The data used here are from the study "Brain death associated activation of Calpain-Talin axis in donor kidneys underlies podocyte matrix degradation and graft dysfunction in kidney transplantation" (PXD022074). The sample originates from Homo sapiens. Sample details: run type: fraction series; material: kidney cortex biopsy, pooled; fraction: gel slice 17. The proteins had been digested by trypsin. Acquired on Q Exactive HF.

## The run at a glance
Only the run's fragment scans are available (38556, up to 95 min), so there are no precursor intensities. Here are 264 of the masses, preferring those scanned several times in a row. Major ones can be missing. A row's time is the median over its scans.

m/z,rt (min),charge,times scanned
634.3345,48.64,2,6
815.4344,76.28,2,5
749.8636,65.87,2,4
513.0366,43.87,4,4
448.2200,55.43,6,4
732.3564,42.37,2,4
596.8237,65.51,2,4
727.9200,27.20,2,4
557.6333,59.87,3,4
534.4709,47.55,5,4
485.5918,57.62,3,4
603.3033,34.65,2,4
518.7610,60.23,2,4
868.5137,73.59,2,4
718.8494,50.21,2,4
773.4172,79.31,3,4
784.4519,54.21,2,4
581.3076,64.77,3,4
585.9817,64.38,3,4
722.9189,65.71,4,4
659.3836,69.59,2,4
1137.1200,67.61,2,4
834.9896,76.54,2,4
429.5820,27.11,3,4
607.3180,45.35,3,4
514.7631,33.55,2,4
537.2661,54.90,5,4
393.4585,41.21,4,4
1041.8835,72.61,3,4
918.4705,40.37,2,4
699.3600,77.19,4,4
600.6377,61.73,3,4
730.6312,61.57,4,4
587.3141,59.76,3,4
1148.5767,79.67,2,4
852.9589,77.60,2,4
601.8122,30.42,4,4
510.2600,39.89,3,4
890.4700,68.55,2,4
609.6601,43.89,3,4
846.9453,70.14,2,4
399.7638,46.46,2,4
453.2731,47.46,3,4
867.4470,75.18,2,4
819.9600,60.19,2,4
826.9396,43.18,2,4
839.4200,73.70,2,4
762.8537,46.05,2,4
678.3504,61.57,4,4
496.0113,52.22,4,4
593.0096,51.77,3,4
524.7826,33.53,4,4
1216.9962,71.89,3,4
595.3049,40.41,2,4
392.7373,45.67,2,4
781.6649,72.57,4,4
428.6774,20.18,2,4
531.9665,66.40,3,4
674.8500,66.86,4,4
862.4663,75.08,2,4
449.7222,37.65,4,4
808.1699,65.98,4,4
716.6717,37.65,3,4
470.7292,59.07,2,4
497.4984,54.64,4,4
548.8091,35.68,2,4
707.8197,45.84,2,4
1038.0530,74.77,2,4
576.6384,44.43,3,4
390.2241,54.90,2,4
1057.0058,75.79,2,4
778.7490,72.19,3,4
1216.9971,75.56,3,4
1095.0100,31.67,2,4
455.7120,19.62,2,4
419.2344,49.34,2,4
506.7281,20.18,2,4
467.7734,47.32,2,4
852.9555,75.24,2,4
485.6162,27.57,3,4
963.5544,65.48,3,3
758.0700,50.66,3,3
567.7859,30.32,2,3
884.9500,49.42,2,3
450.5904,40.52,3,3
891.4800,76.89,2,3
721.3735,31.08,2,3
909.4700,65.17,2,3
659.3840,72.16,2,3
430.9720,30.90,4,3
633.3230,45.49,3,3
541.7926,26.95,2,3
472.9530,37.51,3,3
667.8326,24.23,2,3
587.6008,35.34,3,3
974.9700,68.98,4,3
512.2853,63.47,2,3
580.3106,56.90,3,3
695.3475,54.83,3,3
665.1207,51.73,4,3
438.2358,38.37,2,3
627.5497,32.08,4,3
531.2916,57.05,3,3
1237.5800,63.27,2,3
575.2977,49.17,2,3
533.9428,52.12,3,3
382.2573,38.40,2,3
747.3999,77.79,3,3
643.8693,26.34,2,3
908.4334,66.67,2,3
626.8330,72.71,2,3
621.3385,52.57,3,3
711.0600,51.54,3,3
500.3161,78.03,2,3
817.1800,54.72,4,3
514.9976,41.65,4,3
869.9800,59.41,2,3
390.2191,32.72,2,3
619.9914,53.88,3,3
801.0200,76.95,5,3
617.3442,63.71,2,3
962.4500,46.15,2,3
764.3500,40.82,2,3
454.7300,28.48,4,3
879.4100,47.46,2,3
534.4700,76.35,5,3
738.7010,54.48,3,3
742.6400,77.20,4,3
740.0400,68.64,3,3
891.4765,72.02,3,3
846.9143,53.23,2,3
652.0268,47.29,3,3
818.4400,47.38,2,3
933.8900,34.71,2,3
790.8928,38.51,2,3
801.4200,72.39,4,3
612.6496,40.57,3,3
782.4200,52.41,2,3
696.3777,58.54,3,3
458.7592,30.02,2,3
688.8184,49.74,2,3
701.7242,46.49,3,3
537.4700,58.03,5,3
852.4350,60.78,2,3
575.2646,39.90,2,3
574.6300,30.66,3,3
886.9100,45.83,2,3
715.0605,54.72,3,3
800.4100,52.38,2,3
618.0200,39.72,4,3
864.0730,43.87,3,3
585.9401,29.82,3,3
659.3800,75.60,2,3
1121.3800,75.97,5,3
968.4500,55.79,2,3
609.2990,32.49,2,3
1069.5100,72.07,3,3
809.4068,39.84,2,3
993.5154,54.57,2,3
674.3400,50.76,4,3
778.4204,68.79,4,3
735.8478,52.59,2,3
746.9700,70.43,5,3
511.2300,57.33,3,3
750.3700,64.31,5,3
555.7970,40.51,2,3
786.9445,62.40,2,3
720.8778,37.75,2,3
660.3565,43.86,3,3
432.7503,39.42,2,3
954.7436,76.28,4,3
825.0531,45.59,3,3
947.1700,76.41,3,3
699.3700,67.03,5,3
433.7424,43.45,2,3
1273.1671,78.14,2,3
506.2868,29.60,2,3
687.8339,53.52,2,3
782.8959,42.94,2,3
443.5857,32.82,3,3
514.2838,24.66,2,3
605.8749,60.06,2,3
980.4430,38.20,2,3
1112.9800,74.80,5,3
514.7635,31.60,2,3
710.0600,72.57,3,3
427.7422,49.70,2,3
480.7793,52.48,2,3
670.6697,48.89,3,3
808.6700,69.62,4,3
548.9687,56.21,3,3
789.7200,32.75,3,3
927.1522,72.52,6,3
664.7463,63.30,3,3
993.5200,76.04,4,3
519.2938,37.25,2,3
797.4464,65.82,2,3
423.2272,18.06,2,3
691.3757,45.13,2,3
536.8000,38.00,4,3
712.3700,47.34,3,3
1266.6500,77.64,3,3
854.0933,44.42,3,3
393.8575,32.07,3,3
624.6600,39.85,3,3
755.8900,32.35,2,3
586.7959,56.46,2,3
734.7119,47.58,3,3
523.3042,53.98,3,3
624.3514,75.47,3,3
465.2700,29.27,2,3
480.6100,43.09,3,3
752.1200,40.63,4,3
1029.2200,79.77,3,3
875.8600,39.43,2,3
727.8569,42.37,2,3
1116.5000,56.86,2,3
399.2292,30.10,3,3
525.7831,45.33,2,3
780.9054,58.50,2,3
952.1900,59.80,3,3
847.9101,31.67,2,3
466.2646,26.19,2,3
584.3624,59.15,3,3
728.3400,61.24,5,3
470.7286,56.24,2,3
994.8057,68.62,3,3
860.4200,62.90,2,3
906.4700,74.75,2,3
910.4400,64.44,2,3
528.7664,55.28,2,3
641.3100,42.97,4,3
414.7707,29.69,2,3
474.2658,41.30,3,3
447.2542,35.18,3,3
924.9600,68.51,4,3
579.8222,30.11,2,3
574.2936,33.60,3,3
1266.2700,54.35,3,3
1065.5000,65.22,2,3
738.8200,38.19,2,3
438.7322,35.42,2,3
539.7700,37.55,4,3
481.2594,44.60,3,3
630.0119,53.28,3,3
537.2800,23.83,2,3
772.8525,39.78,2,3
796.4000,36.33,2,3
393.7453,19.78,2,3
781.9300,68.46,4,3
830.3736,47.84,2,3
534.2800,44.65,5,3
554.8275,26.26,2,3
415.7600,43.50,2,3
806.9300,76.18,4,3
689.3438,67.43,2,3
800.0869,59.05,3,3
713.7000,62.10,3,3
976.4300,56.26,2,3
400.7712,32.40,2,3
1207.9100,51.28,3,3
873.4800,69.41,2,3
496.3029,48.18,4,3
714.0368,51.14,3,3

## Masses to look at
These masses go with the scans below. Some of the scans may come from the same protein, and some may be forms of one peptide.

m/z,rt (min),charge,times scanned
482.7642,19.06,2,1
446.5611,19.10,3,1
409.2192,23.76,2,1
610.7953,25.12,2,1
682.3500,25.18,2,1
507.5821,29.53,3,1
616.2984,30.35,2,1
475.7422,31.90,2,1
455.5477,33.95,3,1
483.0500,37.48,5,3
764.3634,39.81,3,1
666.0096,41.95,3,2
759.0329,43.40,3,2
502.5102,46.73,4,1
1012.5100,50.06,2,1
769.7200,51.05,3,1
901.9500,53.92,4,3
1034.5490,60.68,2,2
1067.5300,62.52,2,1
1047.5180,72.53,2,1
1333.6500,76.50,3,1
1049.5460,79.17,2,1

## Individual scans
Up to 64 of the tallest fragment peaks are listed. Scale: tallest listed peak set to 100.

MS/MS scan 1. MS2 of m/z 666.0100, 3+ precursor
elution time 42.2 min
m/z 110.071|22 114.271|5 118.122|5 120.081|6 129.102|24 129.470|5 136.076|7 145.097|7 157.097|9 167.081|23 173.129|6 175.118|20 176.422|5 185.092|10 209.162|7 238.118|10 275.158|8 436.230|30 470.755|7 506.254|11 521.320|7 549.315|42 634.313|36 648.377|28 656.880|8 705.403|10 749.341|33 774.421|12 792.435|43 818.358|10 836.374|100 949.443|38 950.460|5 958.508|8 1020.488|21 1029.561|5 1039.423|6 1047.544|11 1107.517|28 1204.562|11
Annotation:
y1 +R	175.118
y4 +TTE	506.254
y5 +Q	634.313
y6 +D	749.341
y7 +S	836.374
y8 +L	949.443
y9 +A	1020.488
y10 +S	1107.517
y11 +P	1204.562
b4	436.230
b5 +L	549.315
b5(2+)	275.158
b6 +V	648.377
b7 +G	705.403
b8 +S	792.435
b11 +PSA	1047.544
y7-H2O	818.358
b8-H2O	774.421
b10-H2O	958.508
b11-H2O	1029.561
a5	521.320
int VG-CO	129.102
int VG	157.097
int SP-H2O	167.081
int SP	185.092
immonium H	110.071
Interpretation: HANLLVGSPSALSDQTTER, firm
From: Aspartate dehydrogenase domain-containing protein (ASPDH, A6ND91)

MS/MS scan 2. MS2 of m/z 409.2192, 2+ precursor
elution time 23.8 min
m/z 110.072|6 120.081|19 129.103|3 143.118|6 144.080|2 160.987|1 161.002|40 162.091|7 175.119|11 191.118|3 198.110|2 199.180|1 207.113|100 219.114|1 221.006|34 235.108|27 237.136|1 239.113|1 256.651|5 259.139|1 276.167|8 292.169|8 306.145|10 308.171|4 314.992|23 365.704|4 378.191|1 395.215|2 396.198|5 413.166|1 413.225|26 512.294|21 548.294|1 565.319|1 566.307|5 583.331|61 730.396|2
Annotation:
y1 +R	175.119
y2 +T	276.167
y3 +H	413.225
y4 +V	512.294
y4(2+)	256.651
y5 +A	583.331
y5(2+)	292.169
y6 +F	730.396
y6(2+)	365.704
b2 +SF	235.108
b3 +A	306.145
y2-NH3	259.139
y3-H2O	395.215
y3-NH3	396.198
y5-H2O	565.319
y5-NH3	566.307
a2	207.113
int FA-CO	191.118
int FA	219.114
int VH	237.136
int HT	239.113
int AVH	308.171
immonium H	110.072
immonium F	120.081
Interpretation: SFAVHTR, firm
From: Aspartate dehydrogenase domain-containing protein (ASPDH, A6ND91)

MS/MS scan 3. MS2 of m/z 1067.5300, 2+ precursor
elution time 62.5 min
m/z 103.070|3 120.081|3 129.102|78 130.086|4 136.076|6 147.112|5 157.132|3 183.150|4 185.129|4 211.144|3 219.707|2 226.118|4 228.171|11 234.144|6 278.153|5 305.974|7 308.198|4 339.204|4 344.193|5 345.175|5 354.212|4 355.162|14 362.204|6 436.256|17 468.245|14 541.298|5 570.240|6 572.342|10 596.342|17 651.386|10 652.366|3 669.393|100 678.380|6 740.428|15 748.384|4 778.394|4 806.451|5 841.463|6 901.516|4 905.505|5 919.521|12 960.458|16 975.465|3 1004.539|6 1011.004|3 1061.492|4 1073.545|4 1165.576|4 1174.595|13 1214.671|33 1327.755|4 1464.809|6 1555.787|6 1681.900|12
Annotation:
y1 +K	147.112
y2 +M	278.153
y6	748.384
y8 +PD	960.458
y9 +L	1073.545
y13	1555.787
y13(2+)	778.394
y16(2+) +FSC(cam)	975.465
y17(2+) +A	1011.004
b2 +IA	185.129
b9	1061.492
b10 +L	1174.595
y1-H2O	129.102
y1-NH3	130.086
a2	157.132
immonium F	120.081
Interpretation: IAFSC(cam)PQKELPDLEDLMK, good
From: Glyoxalase domain-containing protein 4 (GLOD4, Q9HC38)

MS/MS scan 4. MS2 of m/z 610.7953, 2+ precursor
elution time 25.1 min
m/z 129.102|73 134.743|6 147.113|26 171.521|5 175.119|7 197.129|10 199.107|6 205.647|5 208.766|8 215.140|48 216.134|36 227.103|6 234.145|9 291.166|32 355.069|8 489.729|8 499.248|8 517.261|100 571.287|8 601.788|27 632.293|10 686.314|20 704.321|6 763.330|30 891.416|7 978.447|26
Annotation:
y1 +K	147.113
y2 +S	234.145
y3 +G	291.166
y5 +PE	517.261
y6 +D	632.293
y7 +M	763.330
y8 +K	891.416
y9 +S	978.447
y9(2+)	489.729
b6	704.321
y1-H2O	129.102
y2-H2O	216.134
y5-H2O	499.248
b5-H2O	571.287
b6-H2O	686.314
a2	215.140
precursor-H2O(2+)	601.788
int PE-CO	199.107
int PE	227.103
Interpretation: ELSKMDPEGSK, firm
From: Glyoxalase domain-containing protein 4 (GLOD4, Q9HC38)

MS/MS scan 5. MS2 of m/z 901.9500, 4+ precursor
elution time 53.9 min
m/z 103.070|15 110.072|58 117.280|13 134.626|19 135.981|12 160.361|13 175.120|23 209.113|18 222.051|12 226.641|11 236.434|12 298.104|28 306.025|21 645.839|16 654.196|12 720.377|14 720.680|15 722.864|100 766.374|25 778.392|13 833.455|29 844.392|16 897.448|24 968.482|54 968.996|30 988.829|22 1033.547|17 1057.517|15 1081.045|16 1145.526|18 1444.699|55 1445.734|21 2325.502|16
Annotation:
y1 +R	175.120
y6	720.377
y7 +L	833.455
y11(2+)	645.839
y13 +PG	1444.699
y13(2+)	722.864
y14(2+) +S	766.374
b17(2+)	897.448
b19(2+) +AA	968.482
b21(3+) +HS	720.680
immonium H	110.072
Interpretation: VTMATHPDGFRLEGPLAAAHSPGPC(cam)TVLYEGPVR selected as M+1, tentative
From: Aspartate dehydrogenase domain-containing protein (ASPDH, A6ND91), if the peptide is right

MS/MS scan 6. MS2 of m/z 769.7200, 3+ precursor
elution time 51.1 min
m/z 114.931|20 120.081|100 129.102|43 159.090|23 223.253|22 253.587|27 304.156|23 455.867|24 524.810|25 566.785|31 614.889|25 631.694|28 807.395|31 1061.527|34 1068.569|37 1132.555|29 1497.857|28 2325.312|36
Annotation:
y6	807.395
y9 +PDL	1132.555
y9(2+)	566.785
b9	1061.527
y9-CH4SO	1068.569
immonium F	120.081
Interpretation: IAFSC(cam)PQKELPDLEDLM(ox)KR selected as M+1, tentative
From: Glyoxalase domain-containing protein 4 (GLOD4, Q9HC38), if the peptide is right

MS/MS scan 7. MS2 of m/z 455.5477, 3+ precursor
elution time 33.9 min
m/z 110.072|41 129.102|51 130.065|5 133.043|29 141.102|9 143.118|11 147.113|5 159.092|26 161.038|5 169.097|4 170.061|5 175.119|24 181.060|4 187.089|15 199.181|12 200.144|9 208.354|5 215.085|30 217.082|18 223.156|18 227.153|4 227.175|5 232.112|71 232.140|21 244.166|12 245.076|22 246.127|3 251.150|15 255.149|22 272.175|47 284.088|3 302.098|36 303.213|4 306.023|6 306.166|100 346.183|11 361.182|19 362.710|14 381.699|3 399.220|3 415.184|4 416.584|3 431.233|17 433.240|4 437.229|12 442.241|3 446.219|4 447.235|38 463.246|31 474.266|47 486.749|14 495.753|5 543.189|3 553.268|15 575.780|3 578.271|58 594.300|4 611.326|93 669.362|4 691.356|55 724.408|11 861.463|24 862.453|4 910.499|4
Annotation:
y1 +R	175.119
y2 +K	303.213
y3 +C(cam)	463.246
y4 +D	578.271
y5 +L	691.356
y5(2+)	346.183
y7 +GL	861.463
y7(2+)	431.233
y8(2+) +E	495.753
y9(2+) +D	553.268
y3-NH3	446.219
y8-H2O(2+)	486.749
b5-H2O	543.189
a1	133.043
a2	232.112
int DEG-H2O	284.088
int DEG	302.098
int DEGL	415.184
Interpretation: C(cam)VDEGLLDC(cam)KR, firm
From: Guanidino acid hydrolase, mitochondrial (AGMAT, Q9BSE5)
Likely co-fragmented peptide: WIHIEGR [z=2] - y2 232.140, y3 361.182, b3 437.229, y4 474.266, y5 611.326, y6 724.408

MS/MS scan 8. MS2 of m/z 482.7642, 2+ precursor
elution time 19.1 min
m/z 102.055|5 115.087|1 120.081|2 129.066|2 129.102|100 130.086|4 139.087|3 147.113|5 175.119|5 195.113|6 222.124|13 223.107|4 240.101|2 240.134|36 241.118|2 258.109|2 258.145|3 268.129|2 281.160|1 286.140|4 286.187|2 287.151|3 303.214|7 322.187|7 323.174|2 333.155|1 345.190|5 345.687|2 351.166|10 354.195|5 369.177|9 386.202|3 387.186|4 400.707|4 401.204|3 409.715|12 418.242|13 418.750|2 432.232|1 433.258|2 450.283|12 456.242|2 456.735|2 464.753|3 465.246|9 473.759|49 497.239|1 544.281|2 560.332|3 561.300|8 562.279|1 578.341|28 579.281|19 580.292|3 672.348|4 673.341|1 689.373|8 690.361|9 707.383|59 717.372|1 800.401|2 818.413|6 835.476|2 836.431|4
Annotation:
y1 +K	147.113
y2 +R	303.214
y3 +F	450.283
y4 +Q	578.341
y5 +E	707.383
y5(2+)	354.195
y6 +K	835.476
y6(2+)	418.242
b2 +EK	258.145
b3 +E	387.186
b6 +QFR	818.413
b6(2+)	409.715
y1-H2O	129.102
y1-NH3	130.086
y2-NH3	286.187
y3-NH3	433.258
y4-H2O	560.332
y4-NH3(2+)	281.160
y5-H2O	689.373
y5-NH3	690.361
y5-H2O(2+)	345.190
b2-H2O	240.134
b2-NH3	241.118
b3-H2O	369.177
b4-H2O	497.239
b6-H2O	800.401
b6-H2O(2+)	400.707
a1	102.055
precursor-H2O(2+)	473.759
int EQ	258.109
int KEQ	386.202
int QFR	432.232
immonium F	120.081
Interpretation: EKEQFRK, good

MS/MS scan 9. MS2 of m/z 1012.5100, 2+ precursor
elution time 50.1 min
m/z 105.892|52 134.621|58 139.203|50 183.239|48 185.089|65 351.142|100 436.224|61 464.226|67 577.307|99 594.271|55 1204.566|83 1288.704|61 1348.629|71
Annotation:
y11	1204.566
y13 +GS	1348.629
b3 +(fo)-HAN	351.142
b4 +L	464.226
b5 +L	577.307
y11-NH3(2+)	594.271
Interpretation: (fo)-HANLLVGSPSALSDQTTER, speculative
From: Aspartate dehydrogenase domain-containing protein (ASPDH, A6ND91), if the peptide is right

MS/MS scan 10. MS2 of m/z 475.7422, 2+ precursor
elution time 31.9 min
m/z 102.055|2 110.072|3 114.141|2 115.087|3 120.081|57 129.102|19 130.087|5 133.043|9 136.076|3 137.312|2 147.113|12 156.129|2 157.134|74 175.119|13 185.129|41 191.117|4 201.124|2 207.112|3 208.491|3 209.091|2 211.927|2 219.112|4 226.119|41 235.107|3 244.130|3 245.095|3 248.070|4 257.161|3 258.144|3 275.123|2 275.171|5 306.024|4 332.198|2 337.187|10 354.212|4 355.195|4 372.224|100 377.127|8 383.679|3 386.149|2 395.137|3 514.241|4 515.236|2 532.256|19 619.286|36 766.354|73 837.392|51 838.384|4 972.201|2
Against scan 3, the neutral mass is about 1183.58 Da lighter. Shared peaks include scan 3's b2 and y1. Shifted by that mass, divided by the ion's charge: that scan's y16(2+) to 383.679 (y6(2+) here).
Annotation:
y1 +K	147.113
y2 +Q	275.171
y3 +P	372.224
y4 +C(cam)	532.256
y5 +S	619.286
y6 +F	766.354
y6(2+)	383.679
y7 +A	837.392
b2 +IA	185.129
b3 +F	332.198
y1-H2O	129.102
y1-NH3	130.087
y2-H2O	257.161
y2-NH3	258.144
y3-H2O	354.212
y3-NH3	355.195
y4-H2O	514.241
a2	157.134
int AF-CO	191.117
int FS-CO	207.112
int AF	219.112
int PQ	226.119
int FS	235.107
int SC(cam)	248.070
int FSC(cam)-H2O	377.127
int C(cam)PQ	386.149
int FSC(cam)	395.137
immonium F	120.081
immonium C(cam)	133.043
Interpretation: IAFSC(cam)PQK, firm
From: Glyoxalase domain-containing protein 4 (GLOD4, Q9HC38)

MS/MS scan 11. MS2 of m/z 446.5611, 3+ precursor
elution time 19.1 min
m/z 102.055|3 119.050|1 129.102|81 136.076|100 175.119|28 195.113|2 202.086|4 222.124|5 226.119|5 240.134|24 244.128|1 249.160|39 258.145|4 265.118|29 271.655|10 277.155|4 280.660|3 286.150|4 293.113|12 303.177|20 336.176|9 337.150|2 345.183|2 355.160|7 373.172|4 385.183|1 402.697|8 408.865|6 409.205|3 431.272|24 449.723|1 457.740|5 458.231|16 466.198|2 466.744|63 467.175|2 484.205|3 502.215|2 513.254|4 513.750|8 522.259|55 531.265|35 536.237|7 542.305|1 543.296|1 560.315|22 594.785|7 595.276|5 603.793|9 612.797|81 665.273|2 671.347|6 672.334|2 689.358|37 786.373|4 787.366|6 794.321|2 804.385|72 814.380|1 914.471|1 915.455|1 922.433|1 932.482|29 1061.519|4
Annotation:
y1 +R	175.119
y2 +Q	303.177
y3 +K	431.272
y4 +E	560.315
y4(2+)	280.660
y5 +E	689.358
y5(2+)	345.183
y6 +D	804.385
y6(2+)	402.697
y7 +K	932.482
y7(2+)	466.744
y8 +E	1061.519
y8(2+)	531.265
y9(2+) +Y	612.797
y9(3+)	408.865
b2 +IY	277.155
y2-NH3	286.150
y4-H2O	542.305
y4-H2O(2+)	271.655
y5-H2O	671.347
y5-NH3	672.334
y5-H2O(2+)	336.176
y6-H2O	786.373
y6-NH3	787.366
y7-H2O	914.471
y7-NH3	915.455
y7-H2O(2+)	457.740
y7-NH3(2+)	458.231
y8-H2O(2+)	522.259
y9-H2O(2+)	603.793
a2	249.160
int EK-H2O	240.134
int KD	244.128
int EK	258.145
int YE-CO	265.118
int YE	293.113
int EKD-H2O	355.160
int EKD	373.172
int EKDE	502.215
int YEKD	536.237
immonium E	102.055
immonium Y	136.076
Interpretation: IYEKDEEKQR, firm
From: Glyoxalase domain-containing protein 4 (GLOD4, Q9HC38)

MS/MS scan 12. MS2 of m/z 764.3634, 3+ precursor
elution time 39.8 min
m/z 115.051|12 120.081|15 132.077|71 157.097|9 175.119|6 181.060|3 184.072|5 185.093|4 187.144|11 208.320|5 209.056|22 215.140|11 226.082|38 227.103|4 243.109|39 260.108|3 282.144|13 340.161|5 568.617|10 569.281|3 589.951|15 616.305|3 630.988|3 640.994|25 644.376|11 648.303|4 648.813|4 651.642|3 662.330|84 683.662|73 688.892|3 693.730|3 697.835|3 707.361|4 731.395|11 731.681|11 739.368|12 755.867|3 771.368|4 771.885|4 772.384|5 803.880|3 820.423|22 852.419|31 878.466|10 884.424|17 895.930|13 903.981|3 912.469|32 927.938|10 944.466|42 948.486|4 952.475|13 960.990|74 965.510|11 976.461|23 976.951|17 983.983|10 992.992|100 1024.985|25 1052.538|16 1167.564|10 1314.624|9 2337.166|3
Annotation:
y1 +R	175.119
y11(2+)	648.303
y12(2+) +V	697.835
y13(2+) +F	771.368
y15(2+) +PE	884.424
y16(2+) +S	927.938
y17(2+) +P	976.461
y18(2+) +P	1024.985
y18(3+)	683.662
b2 +NQ	243.109
b3 +P	340.161
y11-CH4SO(2+)	616.305
y13-CH4SO(2+)	739.368
y15-CH4SO(2+)	852.419
y17-CH4SO(2+)	944.466
y18-CH4SO(2+)	992.992
b2-NH3	226.082
b18-NH3(2+)	976.951
immonium F	120.081
Interpretation: NQPPSPEFVARPVGVC(cam)SM(ox)M(ox)R, good
From: Guanidino acid hydrolase, mitochondrial (AGMAT, Q9BSE5)
Likely co-fragmented peptide: LTFDSSFSPNTGKK [z=2] - b2 215.140, y6 644.376, y8 878.466, y9 965.510, y10 1052.538, y11 1167.564, y12 1314.624

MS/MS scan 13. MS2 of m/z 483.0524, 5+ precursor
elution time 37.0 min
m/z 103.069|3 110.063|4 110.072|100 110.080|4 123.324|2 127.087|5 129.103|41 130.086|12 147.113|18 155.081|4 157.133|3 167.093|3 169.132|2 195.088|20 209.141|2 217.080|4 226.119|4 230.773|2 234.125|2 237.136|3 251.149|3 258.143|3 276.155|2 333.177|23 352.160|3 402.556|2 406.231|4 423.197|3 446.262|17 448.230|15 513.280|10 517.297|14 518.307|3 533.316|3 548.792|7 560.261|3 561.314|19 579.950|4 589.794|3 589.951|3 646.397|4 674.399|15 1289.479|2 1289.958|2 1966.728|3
Annotation:
y1 +K	147.113
y2 +E	276.155
y3 +G	333.177
y3(2+)	167.093
y4 +L	446.262
y5 +A	517.297
y11(2+)	589.794
y16(3+)	579.950
b2 +HG	195.088
b5 +PVG	448.230
b6 +L	561.314
b7 +L	674.399
b8(2+) +H	406.231
b10(2+) +VD	513.280
b11(2+) +A	548.792
y1-H2O	129.103
y1-NH3	130.086
y2-H2O	258.143
a6	533.316
int GP-CO	127.087
int GP	155.081
int HV-CO	209.141
int TD	217.080
int HV	237.136
int LH	251.149
int HVD	352.160
int HVDA	423.197
immonium H	110.072
Interpretation: HGPVGLLHVDAHTDTTDKALGEK, firm
From: Guanidino acid hydrolase, mitochondrial (AGMAT, Q9BSE5)

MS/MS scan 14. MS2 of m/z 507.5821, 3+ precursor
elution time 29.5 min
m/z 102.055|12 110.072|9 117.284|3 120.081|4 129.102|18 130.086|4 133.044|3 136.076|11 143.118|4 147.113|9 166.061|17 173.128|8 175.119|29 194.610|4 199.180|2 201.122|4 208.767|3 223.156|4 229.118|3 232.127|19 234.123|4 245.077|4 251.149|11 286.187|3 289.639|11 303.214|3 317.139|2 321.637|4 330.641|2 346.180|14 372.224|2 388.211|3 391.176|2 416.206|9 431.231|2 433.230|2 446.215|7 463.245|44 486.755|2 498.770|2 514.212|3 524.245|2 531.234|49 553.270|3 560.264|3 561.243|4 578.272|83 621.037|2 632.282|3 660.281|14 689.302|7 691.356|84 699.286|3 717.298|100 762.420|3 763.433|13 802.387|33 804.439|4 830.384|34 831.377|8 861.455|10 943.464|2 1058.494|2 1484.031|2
Compared with scan 7, the neutral mass is about 156.10 Da heavier. Shared peaks include that scan's y2, y3, y4, y5, y5(2+), y7, y7(2+) and y9(2+).
Annotation:
y1 +R	175.119
y2 +K	303.214
y3 +C(cam)	463.245
y3(2+)	232.127
y4 +D	578.272
y4(2+)	289.639
y5 +L	691.356
y5(2+)	346.180
y6 +L	804.439
y7 +G	861.455
y7(2+)	431.231
y9(2+) +DE	553.270
b2 +RC(cam)	317.139
b3 +V	416.206
b4 +D	531.234
b5 +E	660.281
b5(2+)	330.641
b6 +G	717.298
b7 +L	830.384
b8 +L	943.464
b9 +D	1058.494
y2-NH3	286.187
y3-NH3	446.215
y4-H2O	560.264
y4-NH3	561.243
y8-H2O(2+)	486.755
b4-NH3	514.212
b5-H2O(2+)	321.637
b6-H2O	699.286
a3	388.211
a5	632.282
a6	689.302
a7	802.387
int LD-CO	201.122
int LD	229.118
int DE	245.077
immonium E	102.055
immonium C(cam)	133.044
Interpretation: RC(cam)VDEGLLDC(cam)KR, firm
From: Guanidino acid hydrolase, mitochondrial (AGMAT, Q9BSE5)

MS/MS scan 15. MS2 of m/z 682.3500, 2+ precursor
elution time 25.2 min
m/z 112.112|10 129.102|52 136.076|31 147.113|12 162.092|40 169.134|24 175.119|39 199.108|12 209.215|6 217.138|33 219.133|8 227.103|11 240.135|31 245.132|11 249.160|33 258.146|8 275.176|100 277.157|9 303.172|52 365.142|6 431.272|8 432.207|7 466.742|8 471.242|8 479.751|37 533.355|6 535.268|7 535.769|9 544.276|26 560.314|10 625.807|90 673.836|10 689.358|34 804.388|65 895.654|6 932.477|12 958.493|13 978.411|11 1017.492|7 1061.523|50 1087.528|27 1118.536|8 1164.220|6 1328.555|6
Annotation: none made
Interpretation: unassigned

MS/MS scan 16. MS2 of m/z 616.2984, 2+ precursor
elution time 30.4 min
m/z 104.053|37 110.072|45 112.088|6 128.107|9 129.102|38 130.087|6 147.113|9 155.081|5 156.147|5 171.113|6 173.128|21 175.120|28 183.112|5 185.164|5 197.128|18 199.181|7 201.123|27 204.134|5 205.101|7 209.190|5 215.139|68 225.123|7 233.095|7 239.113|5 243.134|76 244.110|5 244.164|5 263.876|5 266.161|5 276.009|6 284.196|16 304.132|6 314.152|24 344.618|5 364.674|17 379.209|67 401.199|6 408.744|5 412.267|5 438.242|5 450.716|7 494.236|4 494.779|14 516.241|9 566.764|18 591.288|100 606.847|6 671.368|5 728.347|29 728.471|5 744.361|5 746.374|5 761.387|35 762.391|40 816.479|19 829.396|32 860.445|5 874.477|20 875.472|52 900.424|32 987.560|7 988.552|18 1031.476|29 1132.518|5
Annotation:
y1 +R	175.120
y3 +GF	379.209
y4 +D	494.236
y5 +P	591.288
y6 +H	728.347
y6(2+)	364.674
y7 +T	829.396
y8 +A	900.424
y8(2+)	450.716
y9 +M	1031.476
y9(2+)	516.241
y10 +T	1132.518
y10(2+)	566.764
b2 +VT	201.123
b2-H2O	183.112
b3-H2O	314.152
a2	173.128
int TM-CO	205.101
int TM	233.095
int TH	239.113
int TMA	304.132
immonium M	104.053
immonium H	110.072
immonium R-NH3	112.088
Interpretation: VTMATHPDGFR, firm
From: Aspartate dehydrogenase domain-containing protein (ASPDH, A6ND91)

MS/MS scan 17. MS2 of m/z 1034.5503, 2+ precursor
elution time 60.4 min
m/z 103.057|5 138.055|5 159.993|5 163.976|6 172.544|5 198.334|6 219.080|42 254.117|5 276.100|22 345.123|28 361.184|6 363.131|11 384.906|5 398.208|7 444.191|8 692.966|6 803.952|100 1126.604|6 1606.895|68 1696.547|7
Annotation:
y3 +GER	361.184
y15	1606.895
y15(2+)	803.952
b2 +M(ox)A	219.080
b3 +G	276.100
b4 +S	363.131
b4-H2O	345.123
b5-H2O	444.191
Interpretation: M(ox)AGSVPPSLQLQNLAALGER, good
From: Aspartate dehydrogenase domain-containing protein (ASPDH, A6ND91)

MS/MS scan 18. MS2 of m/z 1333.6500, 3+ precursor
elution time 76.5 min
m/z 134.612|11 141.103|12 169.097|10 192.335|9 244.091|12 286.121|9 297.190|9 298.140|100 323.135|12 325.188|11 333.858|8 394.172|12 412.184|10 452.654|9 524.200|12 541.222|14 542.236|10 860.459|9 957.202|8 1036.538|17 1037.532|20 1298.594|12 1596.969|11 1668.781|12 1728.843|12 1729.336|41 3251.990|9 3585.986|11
Annotation:
y9	1036.538
y14	1668.781
b2 +EN	244.091
b4 +PA	412.184
b5 +E	541.222
b3-H2O	323.135
b4-H2O	394.172
b5-NH3	524.200
int PAE	298.140
int PGAV	325.188
Interpretation: ENPAEPGAVTGSATVTAFWQSLLAC(cam)C(cam)QLPSRPGIHLC(cam) selected as M+3, tentative / ENPAEPGAVTGSATVTAFWQ(deam)SLLAC(cam)C(cam)QLPSRPGIHLC(cam) selected as M+2, speculative
The 1 Da shift has two readings: isotope or deamidation.
From: Aspartate dehydrogenase domain-containing protein (ASPDH, A6ND91), if the peptide is right

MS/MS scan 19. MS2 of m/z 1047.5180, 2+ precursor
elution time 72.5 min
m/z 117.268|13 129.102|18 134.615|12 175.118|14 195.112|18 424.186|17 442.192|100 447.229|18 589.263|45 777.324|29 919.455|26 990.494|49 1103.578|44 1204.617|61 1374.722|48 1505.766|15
Annotation:
y1 +R	175.118
y4 +SNA	447.229
y9	919.455
y10 +A	990.494
y11 +L	1103.578
y12 +T	1204.617
y14 +GI	1374.722
y15 +M	1505.766
b4	442.192
b5 +F	589.263
b7 +MG	777.324
b2-H2O	195.112
b4-H2O	424.186
Interpretation: (ac)-LGNDFMGITLASSQAVSNAR, good
From: Glyoxalase domain-containing protein 4 (GLOD4, Q9HC38)

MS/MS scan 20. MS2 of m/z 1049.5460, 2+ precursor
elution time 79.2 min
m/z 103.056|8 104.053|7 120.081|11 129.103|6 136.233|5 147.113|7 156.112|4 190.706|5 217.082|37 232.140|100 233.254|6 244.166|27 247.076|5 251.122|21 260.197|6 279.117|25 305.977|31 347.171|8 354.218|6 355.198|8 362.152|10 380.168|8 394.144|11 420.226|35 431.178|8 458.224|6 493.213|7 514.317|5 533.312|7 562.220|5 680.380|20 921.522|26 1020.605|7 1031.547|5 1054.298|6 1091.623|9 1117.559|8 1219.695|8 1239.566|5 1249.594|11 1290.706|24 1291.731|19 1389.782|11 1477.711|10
Annotation:
y1 +K	147.113
y2 +L	260.197
y3 +C(cam)	420.226
y4 +L	533.312
y5 +F	680.380
y7 +LQ	921.522
y8 +V	1020.605
y9 +A	1091.623
y10 +Q	1219.695
y11 +A	1290.706
y12 +V	1389.782
b2 +SE	217.082
b4 +VD	431.178
b5 +M	562.220
y1-H2O	129.103
int DMF	394.144
int VDMF	493.213
immonium M	104.053
immonium F	120.081
Interpretation: SEVDMFVAQAVLQFLC(cam)LK, good
From: Golgi to ER traffic protein 4 homolog (GET4, Q7L5D6)

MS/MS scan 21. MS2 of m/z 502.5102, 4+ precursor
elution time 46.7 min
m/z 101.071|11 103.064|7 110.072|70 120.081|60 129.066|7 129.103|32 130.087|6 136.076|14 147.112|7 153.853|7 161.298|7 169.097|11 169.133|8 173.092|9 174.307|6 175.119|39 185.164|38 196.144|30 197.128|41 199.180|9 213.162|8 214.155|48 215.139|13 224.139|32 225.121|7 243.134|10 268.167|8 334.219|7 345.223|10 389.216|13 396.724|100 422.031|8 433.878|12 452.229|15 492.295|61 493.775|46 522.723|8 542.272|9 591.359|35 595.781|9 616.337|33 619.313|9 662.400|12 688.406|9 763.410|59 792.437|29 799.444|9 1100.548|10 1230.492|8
Annotation:
y1 +R	175.119
y3 +VA	345.223
y4 +F	492.295
y5 +V	591.359
y6 +A	662.400
y7 +H	799.444
y9 +WD	1100.548
y10(2+) +H	619.313
y9-NH3(2+)	542.272
b2-H2O	224.139
b2-NH3	225.121
b10-H2O(2+)	595.781
a1	101.071
a2	214.155
int LE-CO	215.139
int LE	243.134
immonium H	110.072
immonium F	120.081
Interpretation: QLLEASQHWDHAVFVAR, firm
From: Aspartate dehydrogenase domain-containing protein (ASPDH, A6ND91)

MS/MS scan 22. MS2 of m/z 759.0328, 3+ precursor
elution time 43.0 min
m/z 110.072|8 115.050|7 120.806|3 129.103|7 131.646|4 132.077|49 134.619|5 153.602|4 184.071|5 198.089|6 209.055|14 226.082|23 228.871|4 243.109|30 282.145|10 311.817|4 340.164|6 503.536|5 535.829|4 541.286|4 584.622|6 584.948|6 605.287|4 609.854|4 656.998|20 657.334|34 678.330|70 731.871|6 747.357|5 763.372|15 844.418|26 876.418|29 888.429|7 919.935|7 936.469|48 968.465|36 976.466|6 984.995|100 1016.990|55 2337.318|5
Annotation:
y13(2+)	763.372
y15(2+) +PE	876.418
y16(2+) +S	919.935
y17(2+) +P	968.465
y18(2+) +P	1016.990
y18(3+)	678.330
b2 +NQ	243.109
b3 +P	340.164
y15-CH4SO(2+)	844.418
y17-CH4SO(2+)	936.469
y18-CH4SO(2+)	984.995
b2-NH3	226.082
b18-H2O(2+)	976.466
int PPS	282.145
Interpretation: NQPPSPEFVARPVGVC(cam)SM(ox)MR, tentative / NQPPSPEFVARPVGVC(cam)SMM(ox)R, tentative
Positional isomers that this scan does not fully resolve.
From: Guanidino acid hydrolase, mitochondrial (AGMAT, Q9BSE5)

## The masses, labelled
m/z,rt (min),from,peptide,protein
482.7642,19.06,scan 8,EKEQFRK,-
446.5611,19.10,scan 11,IYEKDEEKQR,GLOD4
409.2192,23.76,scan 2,SFAVHTR,ASPDH
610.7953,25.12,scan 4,ELSKMDPEGSK,GLOD4
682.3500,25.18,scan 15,unassigned,-
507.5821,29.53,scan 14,RC(cam)VDEGLLDC(cam)KR,AGMAT
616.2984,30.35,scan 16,VTMATHPDGFR,ASPDH
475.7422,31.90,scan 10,IAFSC(cam)PQK,GLOD4
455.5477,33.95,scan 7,C(cam)VDEGLLDC(cam)KR,AGMAT
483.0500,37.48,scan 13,HGPVGLLHVDAHTDTTDKALGEK,AGMAT
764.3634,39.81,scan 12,NQPPSPEFVARPVGVC(cam)SM(ox)M(ox)R,AGMAT
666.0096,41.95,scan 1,HANLLVGSPSALSDQTTER,ASPDH
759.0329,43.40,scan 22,NQPPSPEFVARPVGVC(cam)SM(ox)MR (site uncertain),AGMAT
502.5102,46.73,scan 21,QLLEASQHWDHAVFVAR,ASPDH
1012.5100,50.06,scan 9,(fo)-HANLLVGSPSALSDQTTER (only a guess),"ASPDH, if the peptide is right"
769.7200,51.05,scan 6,IAFSC(cam)PQKELPDLEDLM(ox)KR selected as M+1 (uncertain),"GLOD4, if the peptide is right"
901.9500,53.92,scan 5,VTMATHPDGFRLEGPLAAAHSPGPC(cam)TVLYEGPVR selected as M+1 (uncertain),"ASPDH, if the peptide is right"
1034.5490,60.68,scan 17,M(ox)AGSVPPSLQLQNLAALGER,ASPDH
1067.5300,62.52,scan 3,IAFSC(cam)PQKELPDLEDLMK,GLOD4
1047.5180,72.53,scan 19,(ac)-LGNDFMGITLASSQAVSNAR,GLOD4
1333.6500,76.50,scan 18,ENPAEPGAVTGSATVTAFWQSLLAC(cam)C(cam)QLPSRPGIHLC(cam) selected as M+3 (only a guess),"ASPDH, if the peptide is right"
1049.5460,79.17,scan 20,SEVDMFVAQAVLQFLC(cam)LK,GET4

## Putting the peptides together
- Scans 1, 2, 16, 17 and 21: 5 peptides of Aspartate dehydrogenase domain-containing protein (ASPDH, A6ND91). These scans cover residues 47-66, 90-125, 148-158 and 239-245 of its 283 residues. Scans 5, 9 and 18 may belong here too.
- Scans 3, 4, 10, 11 and 19: 5 peptides of Glyoxalase domain-containing protein 4 (GLOD4, Q9HC38). These scans cover residues 97-116, 178-187, 217-234 and 278-288 of its 313 residues. Scan 6 may belong here too.
- Scans 7, 12, 13, 14 and 22: 4 peptides of Guanidino acid hydrolase, mitochondrial (AGMAT, Q9BSE5). These scans cover residues 42-61, 176-198 and 207-218 of its 352 residues.